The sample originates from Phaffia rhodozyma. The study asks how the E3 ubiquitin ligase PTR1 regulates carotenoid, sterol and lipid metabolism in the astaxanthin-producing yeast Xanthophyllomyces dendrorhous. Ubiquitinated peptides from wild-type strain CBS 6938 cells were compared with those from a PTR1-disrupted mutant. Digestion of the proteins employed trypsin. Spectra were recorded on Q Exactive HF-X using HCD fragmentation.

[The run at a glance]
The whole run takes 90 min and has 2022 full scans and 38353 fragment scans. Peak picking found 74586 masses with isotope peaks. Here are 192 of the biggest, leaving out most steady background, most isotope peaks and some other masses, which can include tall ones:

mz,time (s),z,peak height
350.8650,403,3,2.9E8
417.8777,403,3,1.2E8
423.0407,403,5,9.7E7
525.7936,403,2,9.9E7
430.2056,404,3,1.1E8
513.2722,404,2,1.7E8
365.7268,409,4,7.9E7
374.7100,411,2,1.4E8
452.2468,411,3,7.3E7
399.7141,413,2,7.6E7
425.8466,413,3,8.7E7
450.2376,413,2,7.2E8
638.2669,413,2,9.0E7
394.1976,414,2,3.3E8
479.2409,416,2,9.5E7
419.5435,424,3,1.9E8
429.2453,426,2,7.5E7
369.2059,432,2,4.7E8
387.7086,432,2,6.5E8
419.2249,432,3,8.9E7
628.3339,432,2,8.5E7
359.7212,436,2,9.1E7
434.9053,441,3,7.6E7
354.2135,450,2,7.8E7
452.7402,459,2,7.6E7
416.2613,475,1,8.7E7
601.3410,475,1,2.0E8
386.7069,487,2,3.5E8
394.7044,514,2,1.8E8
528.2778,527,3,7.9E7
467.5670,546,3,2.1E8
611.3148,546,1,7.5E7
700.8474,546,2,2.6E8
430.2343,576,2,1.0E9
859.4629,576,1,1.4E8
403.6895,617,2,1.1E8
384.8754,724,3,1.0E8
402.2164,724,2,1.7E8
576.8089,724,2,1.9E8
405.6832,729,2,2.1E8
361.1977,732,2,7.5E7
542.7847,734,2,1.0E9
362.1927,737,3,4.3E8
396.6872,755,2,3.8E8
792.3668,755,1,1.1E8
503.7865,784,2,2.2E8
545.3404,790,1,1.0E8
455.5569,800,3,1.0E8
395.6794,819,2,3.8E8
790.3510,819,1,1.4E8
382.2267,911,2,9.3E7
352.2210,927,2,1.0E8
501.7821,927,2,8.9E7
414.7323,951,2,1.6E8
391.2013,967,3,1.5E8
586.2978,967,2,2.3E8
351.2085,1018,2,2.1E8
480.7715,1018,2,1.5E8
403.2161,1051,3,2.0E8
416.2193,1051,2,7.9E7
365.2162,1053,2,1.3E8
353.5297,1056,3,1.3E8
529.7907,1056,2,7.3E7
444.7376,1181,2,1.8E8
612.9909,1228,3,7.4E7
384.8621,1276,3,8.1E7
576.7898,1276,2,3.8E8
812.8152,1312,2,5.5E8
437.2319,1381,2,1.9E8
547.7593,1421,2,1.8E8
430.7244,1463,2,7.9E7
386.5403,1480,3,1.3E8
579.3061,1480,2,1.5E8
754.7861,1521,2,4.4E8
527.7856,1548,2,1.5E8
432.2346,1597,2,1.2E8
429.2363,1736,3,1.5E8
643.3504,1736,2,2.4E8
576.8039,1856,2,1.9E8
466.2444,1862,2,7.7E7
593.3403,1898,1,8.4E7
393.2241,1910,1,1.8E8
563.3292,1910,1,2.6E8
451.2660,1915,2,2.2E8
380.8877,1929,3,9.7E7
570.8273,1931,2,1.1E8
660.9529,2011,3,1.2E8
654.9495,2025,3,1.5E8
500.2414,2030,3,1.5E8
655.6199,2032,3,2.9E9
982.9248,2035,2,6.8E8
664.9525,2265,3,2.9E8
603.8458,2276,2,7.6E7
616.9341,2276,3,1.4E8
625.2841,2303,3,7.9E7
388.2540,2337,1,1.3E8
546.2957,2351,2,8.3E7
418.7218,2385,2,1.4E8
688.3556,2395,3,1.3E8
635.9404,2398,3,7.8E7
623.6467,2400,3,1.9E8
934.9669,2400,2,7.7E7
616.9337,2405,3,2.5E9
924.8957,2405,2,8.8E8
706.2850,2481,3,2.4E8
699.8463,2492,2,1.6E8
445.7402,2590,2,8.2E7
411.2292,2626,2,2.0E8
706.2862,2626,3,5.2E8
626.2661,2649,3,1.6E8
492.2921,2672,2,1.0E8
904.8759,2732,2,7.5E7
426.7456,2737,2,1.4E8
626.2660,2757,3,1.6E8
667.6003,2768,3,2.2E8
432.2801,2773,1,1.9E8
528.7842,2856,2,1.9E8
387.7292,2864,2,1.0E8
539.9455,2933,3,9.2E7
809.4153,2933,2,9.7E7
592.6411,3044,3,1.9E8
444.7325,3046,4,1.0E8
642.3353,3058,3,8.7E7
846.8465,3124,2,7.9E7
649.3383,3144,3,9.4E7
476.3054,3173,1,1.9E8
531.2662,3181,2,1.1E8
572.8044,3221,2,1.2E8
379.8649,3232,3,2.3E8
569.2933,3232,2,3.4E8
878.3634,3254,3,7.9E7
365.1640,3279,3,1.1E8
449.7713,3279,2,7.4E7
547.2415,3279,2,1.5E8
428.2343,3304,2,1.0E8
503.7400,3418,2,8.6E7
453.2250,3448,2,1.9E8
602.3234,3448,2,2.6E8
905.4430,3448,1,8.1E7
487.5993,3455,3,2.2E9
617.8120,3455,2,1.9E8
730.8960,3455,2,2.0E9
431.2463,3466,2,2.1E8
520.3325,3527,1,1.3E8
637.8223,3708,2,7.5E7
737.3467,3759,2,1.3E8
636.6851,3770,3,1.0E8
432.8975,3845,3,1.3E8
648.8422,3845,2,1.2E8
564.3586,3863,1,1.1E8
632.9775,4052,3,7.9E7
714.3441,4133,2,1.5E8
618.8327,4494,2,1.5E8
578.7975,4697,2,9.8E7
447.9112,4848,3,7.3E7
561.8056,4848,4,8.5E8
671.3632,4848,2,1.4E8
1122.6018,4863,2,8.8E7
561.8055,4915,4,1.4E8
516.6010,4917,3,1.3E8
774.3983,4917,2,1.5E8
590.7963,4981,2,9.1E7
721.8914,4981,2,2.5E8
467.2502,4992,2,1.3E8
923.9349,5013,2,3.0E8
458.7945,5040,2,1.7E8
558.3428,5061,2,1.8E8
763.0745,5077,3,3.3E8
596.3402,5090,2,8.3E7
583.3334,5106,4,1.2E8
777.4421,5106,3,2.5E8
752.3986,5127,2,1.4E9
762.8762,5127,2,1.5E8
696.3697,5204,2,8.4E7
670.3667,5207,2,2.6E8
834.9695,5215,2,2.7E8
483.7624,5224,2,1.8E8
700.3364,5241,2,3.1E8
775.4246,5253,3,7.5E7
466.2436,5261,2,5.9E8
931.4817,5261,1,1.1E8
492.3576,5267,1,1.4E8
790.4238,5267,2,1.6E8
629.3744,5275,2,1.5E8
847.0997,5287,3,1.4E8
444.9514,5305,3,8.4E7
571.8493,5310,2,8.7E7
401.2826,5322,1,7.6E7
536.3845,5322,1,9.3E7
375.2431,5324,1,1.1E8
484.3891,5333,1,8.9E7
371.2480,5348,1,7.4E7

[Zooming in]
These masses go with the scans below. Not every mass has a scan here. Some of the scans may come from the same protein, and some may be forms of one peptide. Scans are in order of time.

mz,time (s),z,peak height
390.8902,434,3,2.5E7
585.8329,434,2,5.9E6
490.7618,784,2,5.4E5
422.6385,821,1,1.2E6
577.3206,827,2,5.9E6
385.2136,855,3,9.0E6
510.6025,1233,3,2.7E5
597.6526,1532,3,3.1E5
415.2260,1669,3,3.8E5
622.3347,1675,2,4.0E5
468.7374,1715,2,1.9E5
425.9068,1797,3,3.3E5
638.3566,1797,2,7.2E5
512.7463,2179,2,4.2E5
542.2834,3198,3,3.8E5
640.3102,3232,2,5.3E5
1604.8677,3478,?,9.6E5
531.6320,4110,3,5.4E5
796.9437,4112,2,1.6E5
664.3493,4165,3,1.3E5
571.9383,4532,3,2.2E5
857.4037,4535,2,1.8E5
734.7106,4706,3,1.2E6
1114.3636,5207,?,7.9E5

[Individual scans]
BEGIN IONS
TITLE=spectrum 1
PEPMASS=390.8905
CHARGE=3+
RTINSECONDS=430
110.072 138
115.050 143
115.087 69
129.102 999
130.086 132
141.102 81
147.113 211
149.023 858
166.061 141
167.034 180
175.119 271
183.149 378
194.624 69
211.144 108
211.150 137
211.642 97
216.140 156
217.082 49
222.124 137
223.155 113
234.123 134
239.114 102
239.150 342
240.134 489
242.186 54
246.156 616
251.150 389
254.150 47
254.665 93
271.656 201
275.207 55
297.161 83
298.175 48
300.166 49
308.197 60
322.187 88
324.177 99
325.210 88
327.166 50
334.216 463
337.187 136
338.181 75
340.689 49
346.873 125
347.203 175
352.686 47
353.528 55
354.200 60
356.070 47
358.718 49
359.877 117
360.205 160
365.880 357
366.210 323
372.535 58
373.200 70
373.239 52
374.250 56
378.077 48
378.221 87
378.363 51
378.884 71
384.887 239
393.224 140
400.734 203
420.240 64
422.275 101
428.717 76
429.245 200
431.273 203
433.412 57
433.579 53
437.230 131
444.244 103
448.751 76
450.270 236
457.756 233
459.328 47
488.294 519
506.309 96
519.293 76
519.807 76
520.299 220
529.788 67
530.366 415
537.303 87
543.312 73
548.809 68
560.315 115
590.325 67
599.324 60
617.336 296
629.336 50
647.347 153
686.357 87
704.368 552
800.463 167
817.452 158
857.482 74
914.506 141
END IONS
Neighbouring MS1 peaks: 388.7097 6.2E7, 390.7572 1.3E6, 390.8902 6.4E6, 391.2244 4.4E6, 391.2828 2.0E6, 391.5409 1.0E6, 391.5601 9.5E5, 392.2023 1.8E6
Explained peaks:
m/z 246.156: y2
m/z 704.368: y5
m/z 488.294: y3
m/z 240.134: b2-NH3
m/z 239.150: b2-H2O
m/z 617.336: y4
m/z 175.119: y1
m/z 384.887: precursor-H2O³⁺
m/z 450.270: b4-NH3
m/z 457.756: y7²⁺
m/z 817.452: y6
m/z 914.506: y7
m/z 337.187: b3-NH3
m/z 537.303: b5-NH3
m/z 686.357: y5-H2O
m/z 448.751: y7-H2O²⁺
m/z 599.324: y4-H2O
m/z 300.166: y4-H2O²⁺
m/z 298.175: internal PLS
m/z 352.686: y5²⁺
Peptide: QKPLSEK(gg)AR - 0.99
Probable co-eluting peptide: LHAALKK, 2+, precursor 390.76. Ions: y1 147.113, b2 251.150, y2 275.207, b3 322.187, b4 393.224, y4 459.328, b5 506.309, y5 530.366

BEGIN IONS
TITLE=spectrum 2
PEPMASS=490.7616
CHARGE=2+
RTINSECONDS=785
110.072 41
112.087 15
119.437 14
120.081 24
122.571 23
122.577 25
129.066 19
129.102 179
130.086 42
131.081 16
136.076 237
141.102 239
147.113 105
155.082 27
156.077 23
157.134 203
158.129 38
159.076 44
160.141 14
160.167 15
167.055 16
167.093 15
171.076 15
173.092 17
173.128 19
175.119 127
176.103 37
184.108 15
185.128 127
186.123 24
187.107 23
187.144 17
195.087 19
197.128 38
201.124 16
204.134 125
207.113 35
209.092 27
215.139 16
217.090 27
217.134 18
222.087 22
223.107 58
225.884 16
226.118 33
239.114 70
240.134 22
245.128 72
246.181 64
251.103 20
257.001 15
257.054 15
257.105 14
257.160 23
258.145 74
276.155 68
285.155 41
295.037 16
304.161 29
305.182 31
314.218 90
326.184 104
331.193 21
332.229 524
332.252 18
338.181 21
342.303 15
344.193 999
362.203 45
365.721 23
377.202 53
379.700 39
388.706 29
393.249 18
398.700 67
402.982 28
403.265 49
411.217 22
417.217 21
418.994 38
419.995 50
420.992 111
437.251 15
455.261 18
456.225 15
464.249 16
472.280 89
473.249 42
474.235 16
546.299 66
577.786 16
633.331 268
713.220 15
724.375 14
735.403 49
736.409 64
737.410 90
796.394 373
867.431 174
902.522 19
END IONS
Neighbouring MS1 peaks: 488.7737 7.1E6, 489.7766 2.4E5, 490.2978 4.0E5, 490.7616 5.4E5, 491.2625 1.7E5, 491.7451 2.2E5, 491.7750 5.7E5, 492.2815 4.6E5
Explained peaks:
m/z 796.394: y5
m/z 633.331: y4
m/z 136.076: immonium Y
m/z 157.134: a2
m/z 867.431: y6
m/z 185.128: b2
m/z 175.119: y1
m/z 398.700: y5²⁺
m/z 546.299: y3
m/z 304.161: y2
m/z 417.217: b4-H2O
m/z 112.087: immonium R-NH3
Peptide: LAYSK(gg)ER - 0.99

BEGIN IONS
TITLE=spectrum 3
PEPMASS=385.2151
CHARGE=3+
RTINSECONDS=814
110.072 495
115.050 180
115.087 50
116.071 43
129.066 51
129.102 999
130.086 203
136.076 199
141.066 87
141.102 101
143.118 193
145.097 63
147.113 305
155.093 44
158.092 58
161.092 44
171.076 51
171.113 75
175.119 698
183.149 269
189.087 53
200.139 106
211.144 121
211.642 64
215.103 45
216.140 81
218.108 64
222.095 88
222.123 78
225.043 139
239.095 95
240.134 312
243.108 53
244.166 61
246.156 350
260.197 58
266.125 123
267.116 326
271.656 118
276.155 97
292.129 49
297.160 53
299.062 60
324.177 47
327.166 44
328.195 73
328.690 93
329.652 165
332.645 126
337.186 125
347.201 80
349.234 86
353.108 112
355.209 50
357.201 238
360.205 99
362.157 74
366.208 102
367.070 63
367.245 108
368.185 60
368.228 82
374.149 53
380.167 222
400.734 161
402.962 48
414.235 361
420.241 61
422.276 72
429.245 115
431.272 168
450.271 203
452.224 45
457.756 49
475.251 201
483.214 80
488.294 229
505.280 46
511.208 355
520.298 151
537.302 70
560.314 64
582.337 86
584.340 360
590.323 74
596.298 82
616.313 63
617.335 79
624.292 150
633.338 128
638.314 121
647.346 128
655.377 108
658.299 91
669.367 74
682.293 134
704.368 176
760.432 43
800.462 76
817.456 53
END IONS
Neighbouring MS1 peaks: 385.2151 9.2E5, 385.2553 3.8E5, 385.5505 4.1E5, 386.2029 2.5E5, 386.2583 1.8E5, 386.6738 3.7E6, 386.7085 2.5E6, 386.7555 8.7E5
Compared with scan 1, this peptide measures about 17.03 Da lighter. Shared peaks include that scan's y1, y2, y3, y4, y5, y6 and y7²⁺.
Explained peaks:
m/z 175.119: y1
m/z 246.156: y2
m/z 240.134: b2
m/z 488.294: y3
m/z 450.271: b4
m/z 704.368: y5
m/z 337.186: b3
m/z 617.335: y4
m/z 222.123: b2-H2O
m/z 422.276: a4
m/z 537.302: b5
m/z 158.092: y1-NH3
m/z 817.456: y6
m/z 457.756: y7²⁺
Peptide: (pyro)-QKPLSEK(gg)AR - 0.99

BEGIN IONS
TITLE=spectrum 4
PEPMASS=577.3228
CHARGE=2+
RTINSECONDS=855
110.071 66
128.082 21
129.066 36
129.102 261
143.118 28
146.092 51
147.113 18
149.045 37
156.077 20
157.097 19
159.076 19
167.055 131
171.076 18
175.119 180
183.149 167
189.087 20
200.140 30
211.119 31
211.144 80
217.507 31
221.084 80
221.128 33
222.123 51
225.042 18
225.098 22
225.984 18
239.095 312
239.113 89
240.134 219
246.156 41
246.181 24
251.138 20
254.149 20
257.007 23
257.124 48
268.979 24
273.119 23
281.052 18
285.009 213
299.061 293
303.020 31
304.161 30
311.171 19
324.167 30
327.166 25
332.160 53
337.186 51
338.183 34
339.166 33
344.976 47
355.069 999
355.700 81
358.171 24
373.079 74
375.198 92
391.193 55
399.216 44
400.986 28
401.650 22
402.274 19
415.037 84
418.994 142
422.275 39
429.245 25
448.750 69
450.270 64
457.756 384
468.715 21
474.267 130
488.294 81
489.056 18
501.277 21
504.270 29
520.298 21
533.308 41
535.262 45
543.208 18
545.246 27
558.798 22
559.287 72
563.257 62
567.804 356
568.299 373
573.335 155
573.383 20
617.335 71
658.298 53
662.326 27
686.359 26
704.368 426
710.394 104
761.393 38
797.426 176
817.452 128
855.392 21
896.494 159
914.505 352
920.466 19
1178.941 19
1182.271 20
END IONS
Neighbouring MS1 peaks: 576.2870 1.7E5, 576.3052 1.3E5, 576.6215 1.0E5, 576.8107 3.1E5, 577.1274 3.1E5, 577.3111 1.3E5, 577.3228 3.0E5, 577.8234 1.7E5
The same neutral mass as scan 3, at another charge. The peaks in common include that scan's b4, y1, y2, y3, y4, y5, y6 and y7²⁺.
Explained peaks:
m/z 704.368: y5
m/z 457.756: y7²⁺
m/z 914.505: y7
m/z 240.134: b2
m/z 175.119: y1
m/z 896.494: y7-H2O
m/z 817.452: y6
m/z 488.294: y3
m/z 617.335: y4
m/z 448.750: y7-H2O²⁺
m/z 450.270: b4
m/z 222.123: b2-H2O
m/z 337.186: b3
m/z 246.156: y2
m/z 422.275: a4
m/z 686.359: y5-H2O
Peptide: (pyro)-QKPLSEK(gg)AR - 0.99
Probable co-eluting peptide: QQVSHVVAER, 2+, precursor 576.81. Ions: b2 257.124, y2 304.161, y3 375.198, y4 474.267, y5 573.335, y6 710.394, y7 797.426

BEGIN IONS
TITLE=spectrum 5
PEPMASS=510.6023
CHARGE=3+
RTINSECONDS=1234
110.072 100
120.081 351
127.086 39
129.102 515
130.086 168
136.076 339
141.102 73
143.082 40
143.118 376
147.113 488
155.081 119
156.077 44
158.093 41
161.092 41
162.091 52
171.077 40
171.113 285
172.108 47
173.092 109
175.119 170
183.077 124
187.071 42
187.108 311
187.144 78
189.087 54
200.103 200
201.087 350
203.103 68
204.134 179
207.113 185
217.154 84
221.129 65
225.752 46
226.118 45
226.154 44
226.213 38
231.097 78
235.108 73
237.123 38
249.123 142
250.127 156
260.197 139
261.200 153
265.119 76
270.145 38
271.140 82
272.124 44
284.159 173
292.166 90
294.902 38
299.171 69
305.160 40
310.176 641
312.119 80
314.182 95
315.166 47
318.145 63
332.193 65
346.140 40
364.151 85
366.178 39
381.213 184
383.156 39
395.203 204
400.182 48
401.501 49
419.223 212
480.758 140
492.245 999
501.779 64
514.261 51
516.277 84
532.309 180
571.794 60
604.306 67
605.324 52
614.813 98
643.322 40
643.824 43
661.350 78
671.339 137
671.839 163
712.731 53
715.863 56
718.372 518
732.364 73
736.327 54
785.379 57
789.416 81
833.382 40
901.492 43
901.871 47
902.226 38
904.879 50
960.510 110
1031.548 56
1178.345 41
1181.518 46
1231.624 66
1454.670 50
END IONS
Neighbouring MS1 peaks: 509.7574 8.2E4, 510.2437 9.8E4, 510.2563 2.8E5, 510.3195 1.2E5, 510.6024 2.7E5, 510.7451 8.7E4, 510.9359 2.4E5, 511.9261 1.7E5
Explained peaks:
m/z 718.372: y7
m/z 129.102: y1-H2O
m/z 147.113: y1
m/z 143.118: a2
m/z 187.108: y2-NH3
m/z 171.113: b2
m/z 419.223: y4
m/z 532.309: y5
m/z 204.134: y2
m/z 130.086: y1-NH3
m/z 671.839: y12-NH3²⁺
m/z 480.758: y8²⁺
m/z 671.339: y12-H2O²⁺
m/z 960.510: y8
m/z 314.182: y3-H2O
m/z 516.277: y9²⁺
m/z 271.140: internal AQA
m/z 661.350: y6
m/z 299.171: b3
m/z 1231.624: y11
m/z 332.193: y3
m/z 571.794: y10-H2O²⁺
m/z 715.863: y13²⁺
m/z 1031.548: y9
m/z 514.261: internal AEAK(gg)
m/z 400.182: internal AQAE
m/z 315.166: y3-NH3
m/z 272.124: internal AEA
Peptide: VAQAEAK(gg)GELSQGK - 0.99

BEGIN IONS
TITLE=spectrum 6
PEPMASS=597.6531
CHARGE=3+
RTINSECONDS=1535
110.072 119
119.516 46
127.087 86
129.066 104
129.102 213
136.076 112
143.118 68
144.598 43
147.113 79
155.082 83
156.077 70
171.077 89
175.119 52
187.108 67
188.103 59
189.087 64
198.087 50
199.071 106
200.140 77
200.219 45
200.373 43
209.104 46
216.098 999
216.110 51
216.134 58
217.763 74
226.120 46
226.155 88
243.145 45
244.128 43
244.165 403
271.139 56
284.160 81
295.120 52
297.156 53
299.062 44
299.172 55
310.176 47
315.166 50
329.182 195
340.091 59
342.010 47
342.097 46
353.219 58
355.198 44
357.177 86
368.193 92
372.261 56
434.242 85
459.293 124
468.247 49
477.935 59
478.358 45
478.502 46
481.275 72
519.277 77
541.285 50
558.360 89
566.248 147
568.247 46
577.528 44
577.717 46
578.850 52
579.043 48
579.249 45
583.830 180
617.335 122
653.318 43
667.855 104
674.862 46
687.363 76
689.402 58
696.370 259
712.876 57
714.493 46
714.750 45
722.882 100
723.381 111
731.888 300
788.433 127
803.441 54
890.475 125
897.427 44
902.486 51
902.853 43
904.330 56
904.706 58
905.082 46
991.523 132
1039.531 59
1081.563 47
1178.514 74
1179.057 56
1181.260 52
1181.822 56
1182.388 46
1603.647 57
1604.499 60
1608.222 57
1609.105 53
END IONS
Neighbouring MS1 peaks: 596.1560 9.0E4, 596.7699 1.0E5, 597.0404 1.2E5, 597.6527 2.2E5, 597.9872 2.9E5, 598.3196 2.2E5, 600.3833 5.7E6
Explained peaks:
m/z 216.098: b2
m/z 244.165: y2
m/z 731.888: y13²⁺
m/z 696.370: y12²⁺
m/z 129.102: y1-H2O
m/z 329.182: b3
m/z 991.523: y9
m/z 788.433: y14²⁺
m/z 890.475: y8
m/z 459.293: y4
m/z 617.335: y10²⁺
m/z 723.381: y13-NH3²⁺
m/z 199.071: b2-NH3
m/z 129.066: internal AG
m/z 667.855: y11²⁺
m/z 722.882: y13-H2O²⁺
m/z 558.360: y5
m/z 171.077: internal TS-H2O
m/z 226.155: y2-H2O
m/z 147.113: y1
m/z 687.363: y12-H2O²⁺
m/z 187.108: internal VS
m/z 189.087: internal TS
m/z 188.103: a2
m/z 216.134: internal SK
m/z 689.402: y6
m/z 372.261: y3
m/z 299.172: internal NIA
m/z 803.441: y7
m/z 198.087: b2-H2O
Peptide: TNIAGTK(gg)TSNMVSKPK - 0.99

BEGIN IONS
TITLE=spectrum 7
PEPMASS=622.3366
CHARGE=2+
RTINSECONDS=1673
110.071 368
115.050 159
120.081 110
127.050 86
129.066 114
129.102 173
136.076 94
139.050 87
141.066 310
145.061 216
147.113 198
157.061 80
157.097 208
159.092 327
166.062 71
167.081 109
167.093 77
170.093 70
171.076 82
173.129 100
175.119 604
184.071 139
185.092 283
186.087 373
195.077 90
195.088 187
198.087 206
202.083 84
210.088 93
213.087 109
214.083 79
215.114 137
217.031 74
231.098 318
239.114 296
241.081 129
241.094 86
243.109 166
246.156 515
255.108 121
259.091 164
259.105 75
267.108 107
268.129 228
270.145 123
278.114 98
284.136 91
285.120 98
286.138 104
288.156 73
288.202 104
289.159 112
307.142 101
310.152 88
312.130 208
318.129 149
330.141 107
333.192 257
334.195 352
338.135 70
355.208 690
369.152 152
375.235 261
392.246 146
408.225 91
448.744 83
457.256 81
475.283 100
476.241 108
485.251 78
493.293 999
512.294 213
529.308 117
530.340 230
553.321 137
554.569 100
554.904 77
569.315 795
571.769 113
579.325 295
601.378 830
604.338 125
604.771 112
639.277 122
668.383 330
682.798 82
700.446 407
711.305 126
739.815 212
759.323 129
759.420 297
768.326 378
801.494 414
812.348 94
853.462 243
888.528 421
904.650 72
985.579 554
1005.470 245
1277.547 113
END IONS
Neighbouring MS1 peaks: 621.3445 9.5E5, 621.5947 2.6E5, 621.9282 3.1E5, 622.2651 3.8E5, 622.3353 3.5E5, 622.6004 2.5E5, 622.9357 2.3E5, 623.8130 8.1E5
Explained peaks:
m/z 493.293: y8²⁺
m/z 601.378: y4
m/z 175.119: y1
m/z 985.579: y8
m/z 888.528: y7
m/z 801.494: y6
m/z 700.446: y5
m/z 231.098: a2
m/z 530.340: y3
m/z 268.129: internal PST-H2O
m/z 259.091: b2
m/z 392.246: y6-H2O²⁺
m/z 241.081: b2-H2O
m/z 270.145: internal STV-H2O
m/z 288.202: y2
m/z 286.138: internal PST
m/z 288.156: internal STV
m/z 338.135: b3-H2O
Peptide: EEPSTVAK(gg)LR - 0.99

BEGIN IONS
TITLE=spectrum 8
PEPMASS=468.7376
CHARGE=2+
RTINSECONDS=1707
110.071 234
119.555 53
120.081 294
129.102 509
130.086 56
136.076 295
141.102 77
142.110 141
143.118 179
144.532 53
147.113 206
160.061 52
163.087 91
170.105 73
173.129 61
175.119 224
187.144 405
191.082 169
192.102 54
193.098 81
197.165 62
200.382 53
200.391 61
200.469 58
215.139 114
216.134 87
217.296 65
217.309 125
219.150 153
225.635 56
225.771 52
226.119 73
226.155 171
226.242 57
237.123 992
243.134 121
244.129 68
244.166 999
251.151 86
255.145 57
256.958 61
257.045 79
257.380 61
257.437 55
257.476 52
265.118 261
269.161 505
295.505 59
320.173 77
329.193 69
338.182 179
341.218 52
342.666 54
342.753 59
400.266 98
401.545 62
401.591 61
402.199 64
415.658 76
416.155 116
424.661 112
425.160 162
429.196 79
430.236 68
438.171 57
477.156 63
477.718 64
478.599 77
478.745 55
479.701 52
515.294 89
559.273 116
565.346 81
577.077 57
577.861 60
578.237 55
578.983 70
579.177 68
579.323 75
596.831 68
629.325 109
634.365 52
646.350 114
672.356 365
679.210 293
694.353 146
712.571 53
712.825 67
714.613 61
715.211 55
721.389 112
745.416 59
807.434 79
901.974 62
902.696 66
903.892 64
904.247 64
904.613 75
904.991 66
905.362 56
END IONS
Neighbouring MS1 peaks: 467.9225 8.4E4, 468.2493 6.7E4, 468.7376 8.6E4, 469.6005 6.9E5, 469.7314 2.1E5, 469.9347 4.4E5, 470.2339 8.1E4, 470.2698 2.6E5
Explained peaks:
m/z 244.166: y2
m/z 237.123: a2
m/z 129.102: y1-H2O
m/z 672.356: y6
m/z 136.076: immonium Y
m/z 265.118: b2
m/z 147.113: y1
m/z 226.155: y2-H2O
m/z 559.273: y5
m/z 429.196: internal LEAD
m/z 130.086: y1-NH3
Peptide: TYLEADPK - 0.95

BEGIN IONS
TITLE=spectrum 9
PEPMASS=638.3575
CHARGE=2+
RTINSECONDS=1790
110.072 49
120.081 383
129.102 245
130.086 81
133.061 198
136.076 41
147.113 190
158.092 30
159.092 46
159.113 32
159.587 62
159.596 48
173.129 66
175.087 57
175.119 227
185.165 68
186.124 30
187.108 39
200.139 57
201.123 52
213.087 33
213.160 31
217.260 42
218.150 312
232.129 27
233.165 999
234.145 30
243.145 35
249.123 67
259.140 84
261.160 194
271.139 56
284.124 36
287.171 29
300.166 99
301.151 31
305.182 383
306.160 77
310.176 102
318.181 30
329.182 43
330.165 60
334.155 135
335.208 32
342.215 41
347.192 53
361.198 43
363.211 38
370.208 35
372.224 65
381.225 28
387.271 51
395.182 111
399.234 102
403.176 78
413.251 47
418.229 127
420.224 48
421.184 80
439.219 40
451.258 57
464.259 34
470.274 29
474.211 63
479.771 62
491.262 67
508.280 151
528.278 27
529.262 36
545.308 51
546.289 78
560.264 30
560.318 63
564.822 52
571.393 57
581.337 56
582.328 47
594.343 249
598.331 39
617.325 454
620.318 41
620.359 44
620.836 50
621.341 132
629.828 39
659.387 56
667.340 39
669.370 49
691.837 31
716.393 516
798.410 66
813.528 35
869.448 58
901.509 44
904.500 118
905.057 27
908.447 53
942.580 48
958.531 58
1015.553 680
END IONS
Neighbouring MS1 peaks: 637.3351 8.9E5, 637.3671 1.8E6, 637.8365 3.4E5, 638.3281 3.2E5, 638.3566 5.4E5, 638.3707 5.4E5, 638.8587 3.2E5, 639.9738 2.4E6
Explained peaks:
m/z 233.165: a2
m/z 1015.553: y9
m/z 716.393: y7
m/z 617.325: y6
m/z 120.081: immonium F
m/z 218.150: y2
m/z 129.102: y1-H2O
m/z 261.160: b2
m/z 147.113: y1
m/z 508.280: y9²⁺
m/z 418.229: y4
m/z 399.234: internal GK(gg)V
m/z 300.166: internal GK(gg)
m/z 130.086: y1-NH3
m/z 546.289: y5
m/z 560.318: b4
m/z 479.771: y8²⁺
m/z 330.165: y3-NH3
m/z 958.531: y8
m/z 200.139: y2-H2O
m/z 659.387: b5
m/z 271.139: internal AQA
m/z 347.192: y3
m/z 564.822: y10²⁺
m/z 201.123: y2-NH3
m/z 413.251: internal IGK(gg)
m/z 329.182: y3-H2O
m/z 342.215: internal K(gg)V
m/z 529.262: y5-NH3
m/z 370.208: internal VAQA
m/z 318.181: b3
m/z 470.274: internal GK(gg)VA
m/z 528.278: y5-H2O
Peptide: FIGK(gg)VAQAEAK - 0.99

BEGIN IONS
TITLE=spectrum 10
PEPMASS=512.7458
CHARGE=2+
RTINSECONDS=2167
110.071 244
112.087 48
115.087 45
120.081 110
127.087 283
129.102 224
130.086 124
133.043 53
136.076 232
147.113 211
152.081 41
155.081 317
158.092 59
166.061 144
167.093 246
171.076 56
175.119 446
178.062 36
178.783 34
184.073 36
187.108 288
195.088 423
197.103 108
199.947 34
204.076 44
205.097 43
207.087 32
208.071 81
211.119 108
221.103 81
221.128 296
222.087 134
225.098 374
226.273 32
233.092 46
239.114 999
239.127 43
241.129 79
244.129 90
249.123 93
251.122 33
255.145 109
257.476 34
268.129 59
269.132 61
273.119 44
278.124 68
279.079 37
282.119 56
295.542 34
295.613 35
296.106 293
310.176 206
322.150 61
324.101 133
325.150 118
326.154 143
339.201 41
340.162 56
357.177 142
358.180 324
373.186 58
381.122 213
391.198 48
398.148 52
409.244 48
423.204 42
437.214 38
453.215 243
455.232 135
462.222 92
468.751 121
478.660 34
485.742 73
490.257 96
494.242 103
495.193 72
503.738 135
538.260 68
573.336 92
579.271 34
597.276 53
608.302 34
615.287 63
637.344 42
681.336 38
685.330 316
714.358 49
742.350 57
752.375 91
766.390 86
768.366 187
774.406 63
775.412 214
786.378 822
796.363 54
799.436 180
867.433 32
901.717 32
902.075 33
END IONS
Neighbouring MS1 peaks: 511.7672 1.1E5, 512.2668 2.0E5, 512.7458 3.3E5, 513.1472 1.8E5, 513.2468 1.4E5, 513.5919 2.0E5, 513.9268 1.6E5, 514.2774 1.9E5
Explained peaks:
m/z 239.114: b2
m/z 786.378: y6
m/z 175.119: y1
m/z 685.330: y5
m/z 110.071: immonium H
m/z 453.215: y7-H2O²⁺
m/z 768.366: y6-H2O
m/z 503.738: precursor-H2O²⁺
m/z 120.081: immonium F
m/z 211.119: a2
m/z 462.222: y7²⁺
m/z 221.103: b2-H2O
m/z 538.260: y4
m/z 322.150: b3-H2O
m/z 158.092: y1-NH3
m/z 340.162: b3
m/z 112.087: immonium R-NH3
m/z 273.119: y2-NH3
m/z 437.214: y3
Peptide: THTFTFDR - 0.98

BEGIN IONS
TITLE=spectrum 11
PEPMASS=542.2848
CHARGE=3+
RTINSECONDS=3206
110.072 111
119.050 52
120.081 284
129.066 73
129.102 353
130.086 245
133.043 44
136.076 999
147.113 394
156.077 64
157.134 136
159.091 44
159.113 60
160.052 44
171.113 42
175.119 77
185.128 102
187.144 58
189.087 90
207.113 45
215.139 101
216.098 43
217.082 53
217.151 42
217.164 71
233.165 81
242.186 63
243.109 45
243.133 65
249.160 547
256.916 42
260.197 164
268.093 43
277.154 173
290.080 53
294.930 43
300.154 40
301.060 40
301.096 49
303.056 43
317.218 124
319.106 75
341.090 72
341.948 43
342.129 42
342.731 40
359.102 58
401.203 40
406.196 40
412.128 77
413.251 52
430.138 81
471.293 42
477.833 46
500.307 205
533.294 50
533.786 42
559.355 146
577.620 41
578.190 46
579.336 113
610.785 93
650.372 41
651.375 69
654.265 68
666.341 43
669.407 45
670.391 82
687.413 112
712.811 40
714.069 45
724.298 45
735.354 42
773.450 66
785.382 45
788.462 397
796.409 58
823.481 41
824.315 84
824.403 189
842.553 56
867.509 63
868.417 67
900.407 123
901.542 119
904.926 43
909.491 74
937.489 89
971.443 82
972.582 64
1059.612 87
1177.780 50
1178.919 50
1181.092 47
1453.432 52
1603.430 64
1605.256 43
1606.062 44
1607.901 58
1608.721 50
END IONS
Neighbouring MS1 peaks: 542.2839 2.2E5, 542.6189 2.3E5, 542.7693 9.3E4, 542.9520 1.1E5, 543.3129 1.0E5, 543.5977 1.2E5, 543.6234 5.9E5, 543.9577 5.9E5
Explained peaks:
m/z 136.076: immonium Y
m/z 249.160: a2
m/z 788.462: y6
m/z 147.113: y1
m/z 129.102: y1-H2O
m/z 130.086: y1-NH3
m/z 277.154: b2
m/z 260.197: y2
m/z 559.355: y4
m/z 157.134: internal AL-CO
m/z 317.218: y3
m/z 901.542: y7
m/z 687.413: y5
m/z 185.128: internal AL
m/z 215.139: internal LT
m/z 1059.612: y9
m/z 670.391: y5-NH3
m/z 319.106: internal C(cam)SA
m/z 243.133: internal LE
m/z 972.582: y8
m/z 242.186: y2-H2O
m/z 159.113: y3²⁺
m/z 187.144: internal LT-CO
m/z 290.080: internal EC(cam)
m/z 413.251: internal K(gg)GL
m/z 301.096: internal C(cam)SA-H2O
m/z 724.298: b6
m/z 133.043: immonium C(cam)
m/z 171.113: internal GL
m/z 406.196: b3
Peptide: YLEC(cam)SALTQK(gg)GLK - 0.99

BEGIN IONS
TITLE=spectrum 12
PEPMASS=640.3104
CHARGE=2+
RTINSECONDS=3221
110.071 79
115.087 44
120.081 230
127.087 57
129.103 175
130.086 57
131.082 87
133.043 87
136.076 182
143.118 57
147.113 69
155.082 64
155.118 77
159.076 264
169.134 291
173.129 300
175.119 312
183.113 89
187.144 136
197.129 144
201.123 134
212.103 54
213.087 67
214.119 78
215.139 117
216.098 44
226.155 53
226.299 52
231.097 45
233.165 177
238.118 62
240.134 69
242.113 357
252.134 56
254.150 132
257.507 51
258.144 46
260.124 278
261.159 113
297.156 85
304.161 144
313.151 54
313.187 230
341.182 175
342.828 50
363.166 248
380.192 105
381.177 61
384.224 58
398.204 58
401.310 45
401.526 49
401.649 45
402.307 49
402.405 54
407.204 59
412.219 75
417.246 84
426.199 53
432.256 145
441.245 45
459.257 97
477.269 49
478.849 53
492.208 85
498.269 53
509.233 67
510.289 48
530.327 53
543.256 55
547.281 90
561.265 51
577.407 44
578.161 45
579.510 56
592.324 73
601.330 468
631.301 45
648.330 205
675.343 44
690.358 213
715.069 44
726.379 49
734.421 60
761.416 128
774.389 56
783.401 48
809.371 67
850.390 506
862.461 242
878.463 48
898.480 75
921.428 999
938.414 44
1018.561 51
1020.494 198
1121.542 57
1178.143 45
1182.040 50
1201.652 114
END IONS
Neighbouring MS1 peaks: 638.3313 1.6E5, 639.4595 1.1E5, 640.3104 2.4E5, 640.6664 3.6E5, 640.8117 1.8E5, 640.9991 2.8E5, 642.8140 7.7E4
Explained peaks:
m/z 921.428: y7
m/z 850.390: y6
m/z 242.113: b3-H2O
m/z 175.119: y1
m/z 260.124: b3
m/z 159.076: b2
m/z 690.358: y5
m/z 1020.494: y8
m/z 341.182: b4-H2O
m/z 304.161: y2
m/z 131.082: a2
m/z 133.043: immonium C(cam)
m/z 417.246: y3
m/z 412.219: b5-H2O
m/z 240.134: internal GTV-H2O
m/z 1121.542: y9
m/z 530.327: y4
m/z 258.144: internal GTV
m/z 631.301: precursor-H2O²⁺
Peptide: TGTVAC(cam)C(cam)LIER - 0.99

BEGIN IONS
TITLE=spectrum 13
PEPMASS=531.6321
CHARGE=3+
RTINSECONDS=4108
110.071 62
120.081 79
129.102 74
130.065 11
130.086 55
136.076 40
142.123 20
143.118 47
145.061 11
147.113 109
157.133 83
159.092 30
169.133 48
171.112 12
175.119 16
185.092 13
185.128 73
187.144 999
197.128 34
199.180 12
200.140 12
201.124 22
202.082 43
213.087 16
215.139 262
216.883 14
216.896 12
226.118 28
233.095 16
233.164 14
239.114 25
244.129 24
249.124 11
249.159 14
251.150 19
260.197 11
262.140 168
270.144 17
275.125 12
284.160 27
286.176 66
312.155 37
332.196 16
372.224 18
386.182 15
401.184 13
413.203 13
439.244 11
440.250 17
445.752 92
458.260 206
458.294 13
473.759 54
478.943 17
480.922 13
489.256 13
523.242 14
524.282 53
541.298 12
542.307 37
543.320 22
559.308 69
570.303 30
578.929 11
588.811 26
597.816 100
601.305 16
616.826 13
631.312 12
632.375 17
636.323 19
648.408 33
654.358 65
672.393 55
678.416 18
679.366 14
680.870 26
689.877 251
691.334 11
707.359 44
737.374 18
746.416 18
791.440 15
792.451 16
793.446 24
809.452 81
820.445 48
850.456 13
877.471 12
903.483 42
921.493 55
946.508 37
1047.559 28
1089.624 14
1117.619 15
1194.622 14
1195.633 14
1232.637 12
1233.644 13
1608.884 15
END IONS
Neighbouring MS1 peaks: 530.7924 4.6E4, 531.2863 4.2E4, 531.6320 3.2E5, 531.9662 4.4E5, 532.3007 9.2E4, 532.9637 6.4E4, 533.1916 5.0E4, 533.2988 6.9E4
Explained peaks:
m/z 187.144: a2
m/z 215.139: b2
m/z 689.877: y12²⁺
m/z 458.260: y4
m/z 262.140: y2
m/z 147.113: y1
m/z 597.816: y10²⁺
m/z 157.133: internal LA-CO
m/z 809.452: y7
m/z 120.081: immonium F
m/z 129.102: y1-H2O
m/z 185.128: internal LA
m/z 559.308: y5
m/z 286.176: b3
m/z 654.358: y11²⁺
m/z 110.071: immonium H
m/z 672.393: y6
m/z 921.493: b8
m/z 130.086: y1-NH3
m/z 473.759: y8²⁺
m/z 524.282: y9²⁺
m/z 903.483: b8-H2O
m/z 946.508: y8
m/z 312.155: internal PVD
m/z 197.128: b2-H2O
m/z 1047.559: y9
m/z 588.811: y10-H2O²⁺
m/z 680.870: y12-H2O²⁺
m/z 239.114: internal TH
m/z 244.129: y2-H2O
m/z 251.150: internal HL
m/z 746.416: y13²⁺
m/z 440.250: y4-H2O
m/z 332.196: internal ALF
m/z 791.440: y7-H2O
m/z 1117.619: b10-H2O
m/z 386.182: internal FTH
m/z 523.242: internal FTHH
m/z 1195.633: y10 M+1
m/z 1194.622: y10
m/z 413.203: internal TPVD
m/z 489.256: internal THHL
m/z 275.125: internal HH
m/z 541.298: y5-H2O
m/z 249.124: internal FT
Peptide: TLALFTHHLTPVDK - 0.99

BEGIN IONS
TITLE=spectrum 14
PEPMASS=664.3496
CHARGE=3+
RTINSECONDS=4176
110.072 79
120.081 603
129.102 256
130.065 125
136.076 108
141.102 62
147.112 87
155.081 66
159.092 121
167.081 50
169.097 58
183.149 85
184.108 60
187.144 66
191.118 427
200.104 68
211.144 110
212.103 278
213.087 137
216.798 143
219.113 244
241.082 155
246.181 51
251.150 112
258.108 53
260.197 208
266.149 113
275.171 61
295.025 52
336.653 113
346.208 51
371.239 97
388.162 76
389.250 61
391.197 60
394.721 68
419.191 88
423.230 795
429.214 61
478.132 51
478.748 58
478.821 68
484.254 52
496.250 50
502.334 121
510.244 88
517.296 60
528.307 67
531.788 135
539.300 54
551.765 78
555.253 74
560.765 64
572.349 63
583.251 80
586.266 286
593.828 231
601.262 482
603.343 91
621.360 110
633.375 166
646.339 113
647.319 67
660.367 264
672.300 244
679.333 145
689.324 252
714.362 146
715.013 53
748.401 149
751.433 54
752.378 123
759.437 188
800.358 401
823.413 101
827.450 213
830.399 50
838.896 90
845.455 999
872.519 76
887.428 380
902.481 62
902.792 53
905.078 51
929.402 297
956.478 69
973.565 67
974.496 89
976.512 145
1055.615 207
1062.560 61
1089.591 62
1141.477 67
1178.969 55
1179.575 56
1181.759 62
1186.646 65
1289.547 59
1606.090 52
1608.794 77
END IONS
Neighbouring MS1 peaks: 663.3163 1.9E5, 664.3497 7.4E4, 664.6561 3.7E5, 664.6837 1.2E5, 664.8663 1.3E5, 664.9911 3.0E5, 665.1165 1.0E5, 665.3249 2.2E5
Explained peaks: no assignments
Peptide: none found

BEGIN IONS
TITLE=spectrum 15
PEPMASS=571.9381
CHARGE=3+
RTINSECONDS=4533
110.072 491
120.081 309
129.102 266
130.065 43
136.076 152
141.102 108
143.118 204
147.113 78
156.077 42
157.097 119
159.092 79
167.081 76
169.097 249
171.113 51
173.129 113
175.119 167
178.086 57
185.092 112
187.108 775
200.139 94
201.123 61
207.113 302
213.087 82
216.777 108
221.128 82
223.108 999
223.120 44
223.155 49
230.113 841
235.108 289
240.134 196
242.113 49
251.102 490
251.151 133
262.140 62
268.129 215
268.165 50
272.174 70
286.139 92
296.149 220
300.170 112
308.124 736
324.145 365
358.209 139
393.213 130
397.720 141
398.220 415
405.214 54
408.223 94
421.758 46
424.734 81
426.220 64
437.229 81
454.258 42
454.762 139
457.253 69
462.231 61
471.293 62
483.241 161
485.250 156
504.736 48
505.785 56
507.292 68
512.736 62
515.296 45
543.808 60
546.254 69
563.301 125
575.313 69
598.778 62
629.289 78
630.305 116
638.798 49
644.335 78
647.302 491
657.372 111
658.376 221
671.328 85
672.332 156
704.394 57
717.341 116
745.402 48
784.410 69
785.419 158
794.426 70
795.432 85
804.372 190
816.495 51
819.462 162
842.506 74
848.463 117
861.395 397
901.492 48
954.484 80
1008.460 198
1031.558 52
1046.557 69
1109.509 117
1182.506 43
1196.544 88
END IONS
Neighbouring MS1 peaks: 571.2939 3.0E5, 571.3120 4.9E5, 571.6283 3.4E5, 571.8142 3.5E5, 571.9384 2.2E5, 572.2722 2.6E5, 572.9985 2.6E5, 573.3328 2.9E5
Explained peaks:
m/z 223.108: a2
m/z 308.124: b3
m/z 647.302: y13²⁺
m/z 110.072: immonium H
m/z 251.102: b2
m/z 861.395: y9
m/z 120.081: immonium F
m/z 268.129: internal PST-H2O
m/z 1008.460: y10
m/z 804.372: y8
m/z 175.119: y1
m/z 483.241: y5
m/z 136.076: immonium Y
m/z 1109.509: y11
m/z 630.305: y6
m/z 717.341: y7
m/z 286.139: internal PST
m/z 1196.544: y12
m/z 546.254: y11-H2O²⁺
m/z 426.220: y4
m/z 598.778: y12²⁺
m/z 268.165: internal GIP
m/z 504.736: y10²⁺
Peptide: SYGIPSTFGSSFGGGHR - 0.99

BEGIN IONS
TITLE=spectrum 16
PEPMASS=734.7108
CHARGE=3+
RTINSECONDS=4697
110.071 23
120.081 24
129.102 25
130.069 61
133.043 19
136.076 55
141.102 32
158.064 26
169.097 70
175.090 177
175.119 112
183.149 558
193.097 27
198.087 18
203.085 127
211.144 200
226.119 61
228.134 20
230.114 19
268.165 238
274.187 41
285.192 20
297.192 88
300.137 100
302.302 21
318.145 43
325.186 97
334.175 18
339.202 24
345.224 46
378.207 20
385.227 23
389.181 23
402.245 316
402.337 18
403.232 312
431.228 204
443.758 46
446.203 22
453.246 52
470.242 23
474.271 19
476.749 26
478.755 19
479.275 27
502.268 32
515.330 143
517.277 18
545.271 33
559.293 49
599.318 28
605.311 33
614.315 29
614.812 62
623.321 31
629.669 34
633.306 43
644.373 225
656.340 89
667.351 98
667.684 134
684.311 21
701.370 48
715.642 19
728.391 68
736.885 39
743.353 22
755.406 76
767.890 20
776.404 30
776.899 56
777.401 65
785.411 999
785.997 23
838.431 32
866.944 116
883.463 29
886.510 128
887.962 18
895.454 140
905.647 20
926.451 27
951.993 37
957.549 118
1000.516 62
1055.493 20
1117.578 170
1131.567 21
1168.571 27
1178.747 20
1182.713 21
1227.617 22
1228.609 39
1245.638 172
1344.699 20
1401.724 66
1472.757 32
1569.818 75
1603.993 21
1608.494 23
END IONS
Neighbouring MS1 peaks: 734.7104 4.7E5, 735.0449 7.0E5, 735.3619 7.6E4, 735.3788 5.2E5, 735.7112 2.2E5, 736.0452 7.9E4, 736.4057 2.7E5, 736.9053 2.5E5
Explained peaks:
m/z 785.411: y14²⁺
m/z 183.149: internal PI-CO
m/z 402.245: y4
m/z 268.165: internal PIG
m/z 644.373: y6
m/z 431.228: internal PIGY
m/z 211.144: internal PI
m/z 175.090: a2
m/z 1245.638: y10
m/z 1117.578: y9
m/z 515.330: y5
m/z 895.454: y16²⁺
m/z 667.684: y18³⁺ M+1
m/z 886.510: y7
m/z 203.085: b2
m/z 957.549: y8
m/z 866.944: y15²⁺
m/z 175.119: y1
m/z 300.137: b3
m/z 667.351: y18³⁺
m/z 325.186: internal PAGV
m/z 1569.818: y14
m/z 169.097: internal AP
m/z 1401.724: y12
m/z 777.401: y14-NH3²⁺ M+1
m/z 1000.516: y18²⁺
m/z 614.812: y10-NH3²⁺
m/z 226.119: internal PAG
m/z 776.899: y14-NH3²⁺
m/z 136.076: immonium Y
m/z 453.246: internal PAGVQ
m/z 559.293: y9²⁺
m/z 701.370: y12²⁺
m/z 345.224: y3
m/z 443.758: y7²⁺
m/z 633.306: b6
m/z 318.145: internal GYP
m/z 274.187: y2
m/z 1228.609: y10-NH3
m/z 736.885: y13²⁺
m/z 951.993: y17²⁺
m/z 605.311: a6
m/z 141.102: internal AP-CO
m/z 1472.757: y13
m/z 623.321: y10²⁺
m/z 776.404: y14-H2O²⁺
m/z 614.315: y10-H2O²⁺
m/z 599.318: internal PIGYPA
m/z 479.275: y8²⁺
m/z 339.202: internal APIG
m/z 389.181: internal GYPA
m/z 470.242: b5
m/z 1227.617: y10-H2O
m/z 1344.699: y11
m/z 228.134: internal VQ
m/z 133.043: immonium C(cam)
m/z 334.175: internal IGY
Peptide: MAPIGYPAGVQC(cam)AK(gg)EIGAVR - 0.99

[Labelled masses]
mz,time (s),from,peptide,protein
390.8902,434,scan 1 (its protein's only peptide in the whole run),QKPLSEK(gg)AR,Proteins containing regions of low-complexity (A0A0F7SSA7) (rests on one peptide)
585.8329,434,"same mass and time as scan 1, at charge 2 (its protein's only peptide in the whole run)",QKPLSEK(gg)AR,Proteins containing regions of low-complexity (A0A0F7SSA7) (rests on one peptide)
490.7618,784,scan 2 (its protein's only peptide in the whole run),LAYSK(gg)ER,Predicted Rho GTPase-activating protein (A0A0F7SWK8) (rests on one peptide)
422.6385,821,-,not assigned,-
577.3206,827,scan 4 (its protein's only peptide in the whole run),(pyro)-QKPLSEK(gg)AR,Proteins containing regions of low-complexity (A0A0F7SSA7) (rests on one peptide)
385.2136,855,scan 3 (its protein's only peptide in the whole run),(pyro)-QKPLSEK(gg)AR,Proteins containing regions of low-complexity (A0A0F7SSA7) (rests on one peptide)
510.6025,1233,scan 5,VAQAEAK(gg)GELSQGK,Delta 8-(E)-sphingolipid desaturase (A0A0F7SGE1)
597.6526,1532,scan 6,TNIAGTK(gg)TSNMVSKPK,"G protein-coupled receptor, rhodopsin-like (A0A0F7SMY3)"
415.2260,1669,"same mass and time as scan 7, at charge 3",EEPSTVAK(gg)LR,Small gtpase rac1p (A0A0F7SEB1)
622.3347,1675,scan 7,EEPSTVAK(gg)LR,Small gtpase rac1p (A0A0F7SEB1)
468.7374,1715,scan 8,TYLEADPK,"phosphatidylinositol-3,4,5-trisphosphate 3-phosphatase (A0A0F7SSR7)"
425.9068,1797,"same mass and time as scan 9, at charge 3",FIGK(gg)VAQAEAK,Delta 8-(E)-sphingolipid desaturase (A0A0F7SGE1)
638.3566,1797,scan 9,FIGK(gg)VAQAEAK,Delta 8-(E)-sphingolipid desaturase (A0A0F7SGE1)
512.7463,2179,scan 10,THTFTFDR,"phosphatidylinositol-3,4,5-trisphosphate 3-phosphatase (A0A0F7SSR7)"
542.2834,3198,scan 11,YLEC(cam)SALTQK(gg)GLK,Small gtpase rac1p (A0A0F7SEB1)
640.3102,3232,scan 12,TGTVAC(cam)C(cam)LIER,"phosphatidylinositol-3,4,5-trisphosphate 3-phosphatase (A0A0F7SSR7)"
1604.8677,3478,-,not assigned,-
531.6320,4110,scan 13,TLALFTHHLTPVDK,"phosphatidylinositol-3,4,5-trisphosphate 3-phosphatase (A0A0F7SSR7)"
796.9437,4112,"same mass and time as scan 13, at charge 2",TLALFTHHLTPVDK,"phosphatidylinositol-3,4,5-trisphosphate 3-phosphatase (A0A0F7SSR7)"
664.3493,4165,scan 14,not assigned,-
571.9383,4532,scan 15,SYGIPSTFGSSFGGGHR,"G protein-coupled receptor, rhodopsin-like (A0A0F7SMY3)"
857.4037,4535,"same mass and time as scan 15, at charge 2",SYGIPSTFGSSFGGGHR,"G protein-coupled receptor, rhodopsin-like (A0A0F7SMY3)"
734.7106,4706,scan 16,MAPIGYPAGVQC(cam)AK(gg)EIGAVR,Small gtpase rac1p (A0A0F7SEB1)
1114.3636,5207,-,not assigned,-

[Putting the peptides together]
- Scans 5 and 9: 2 peptides of Delta 8-(E)-sphingolipid desaturase (A0A0F7SGE1, Phaffia rhodozyma). These scans cover residues 539-556 of its 556 residues.
- Scans 6 and 15: 2 peptides of G protein-coupled receptor, rhodopsin-like (A0A0F7SMY3, Phaffia rhodozyma). These scans cover residues 332-348 and 433-448 of its 523 residues.
- Scans 7, 11 and 16: 3 peptides of Small gtpase rac1p (A0A0F7SEB1, Phaffia rhodozyma). These scans cover residues 94-103 and 107-139 of its 168 residues.
- Scans 8, 10, 12 and 13: 4 peptides of phosphatidylinositol-3,4,5-trisphosphate 3-phosphatase (A0A0F7SSR7, Phaffia rhodozyma). These scans cover residues 116-123, 137-147, 421-434 and 560-567 of its 635 residues.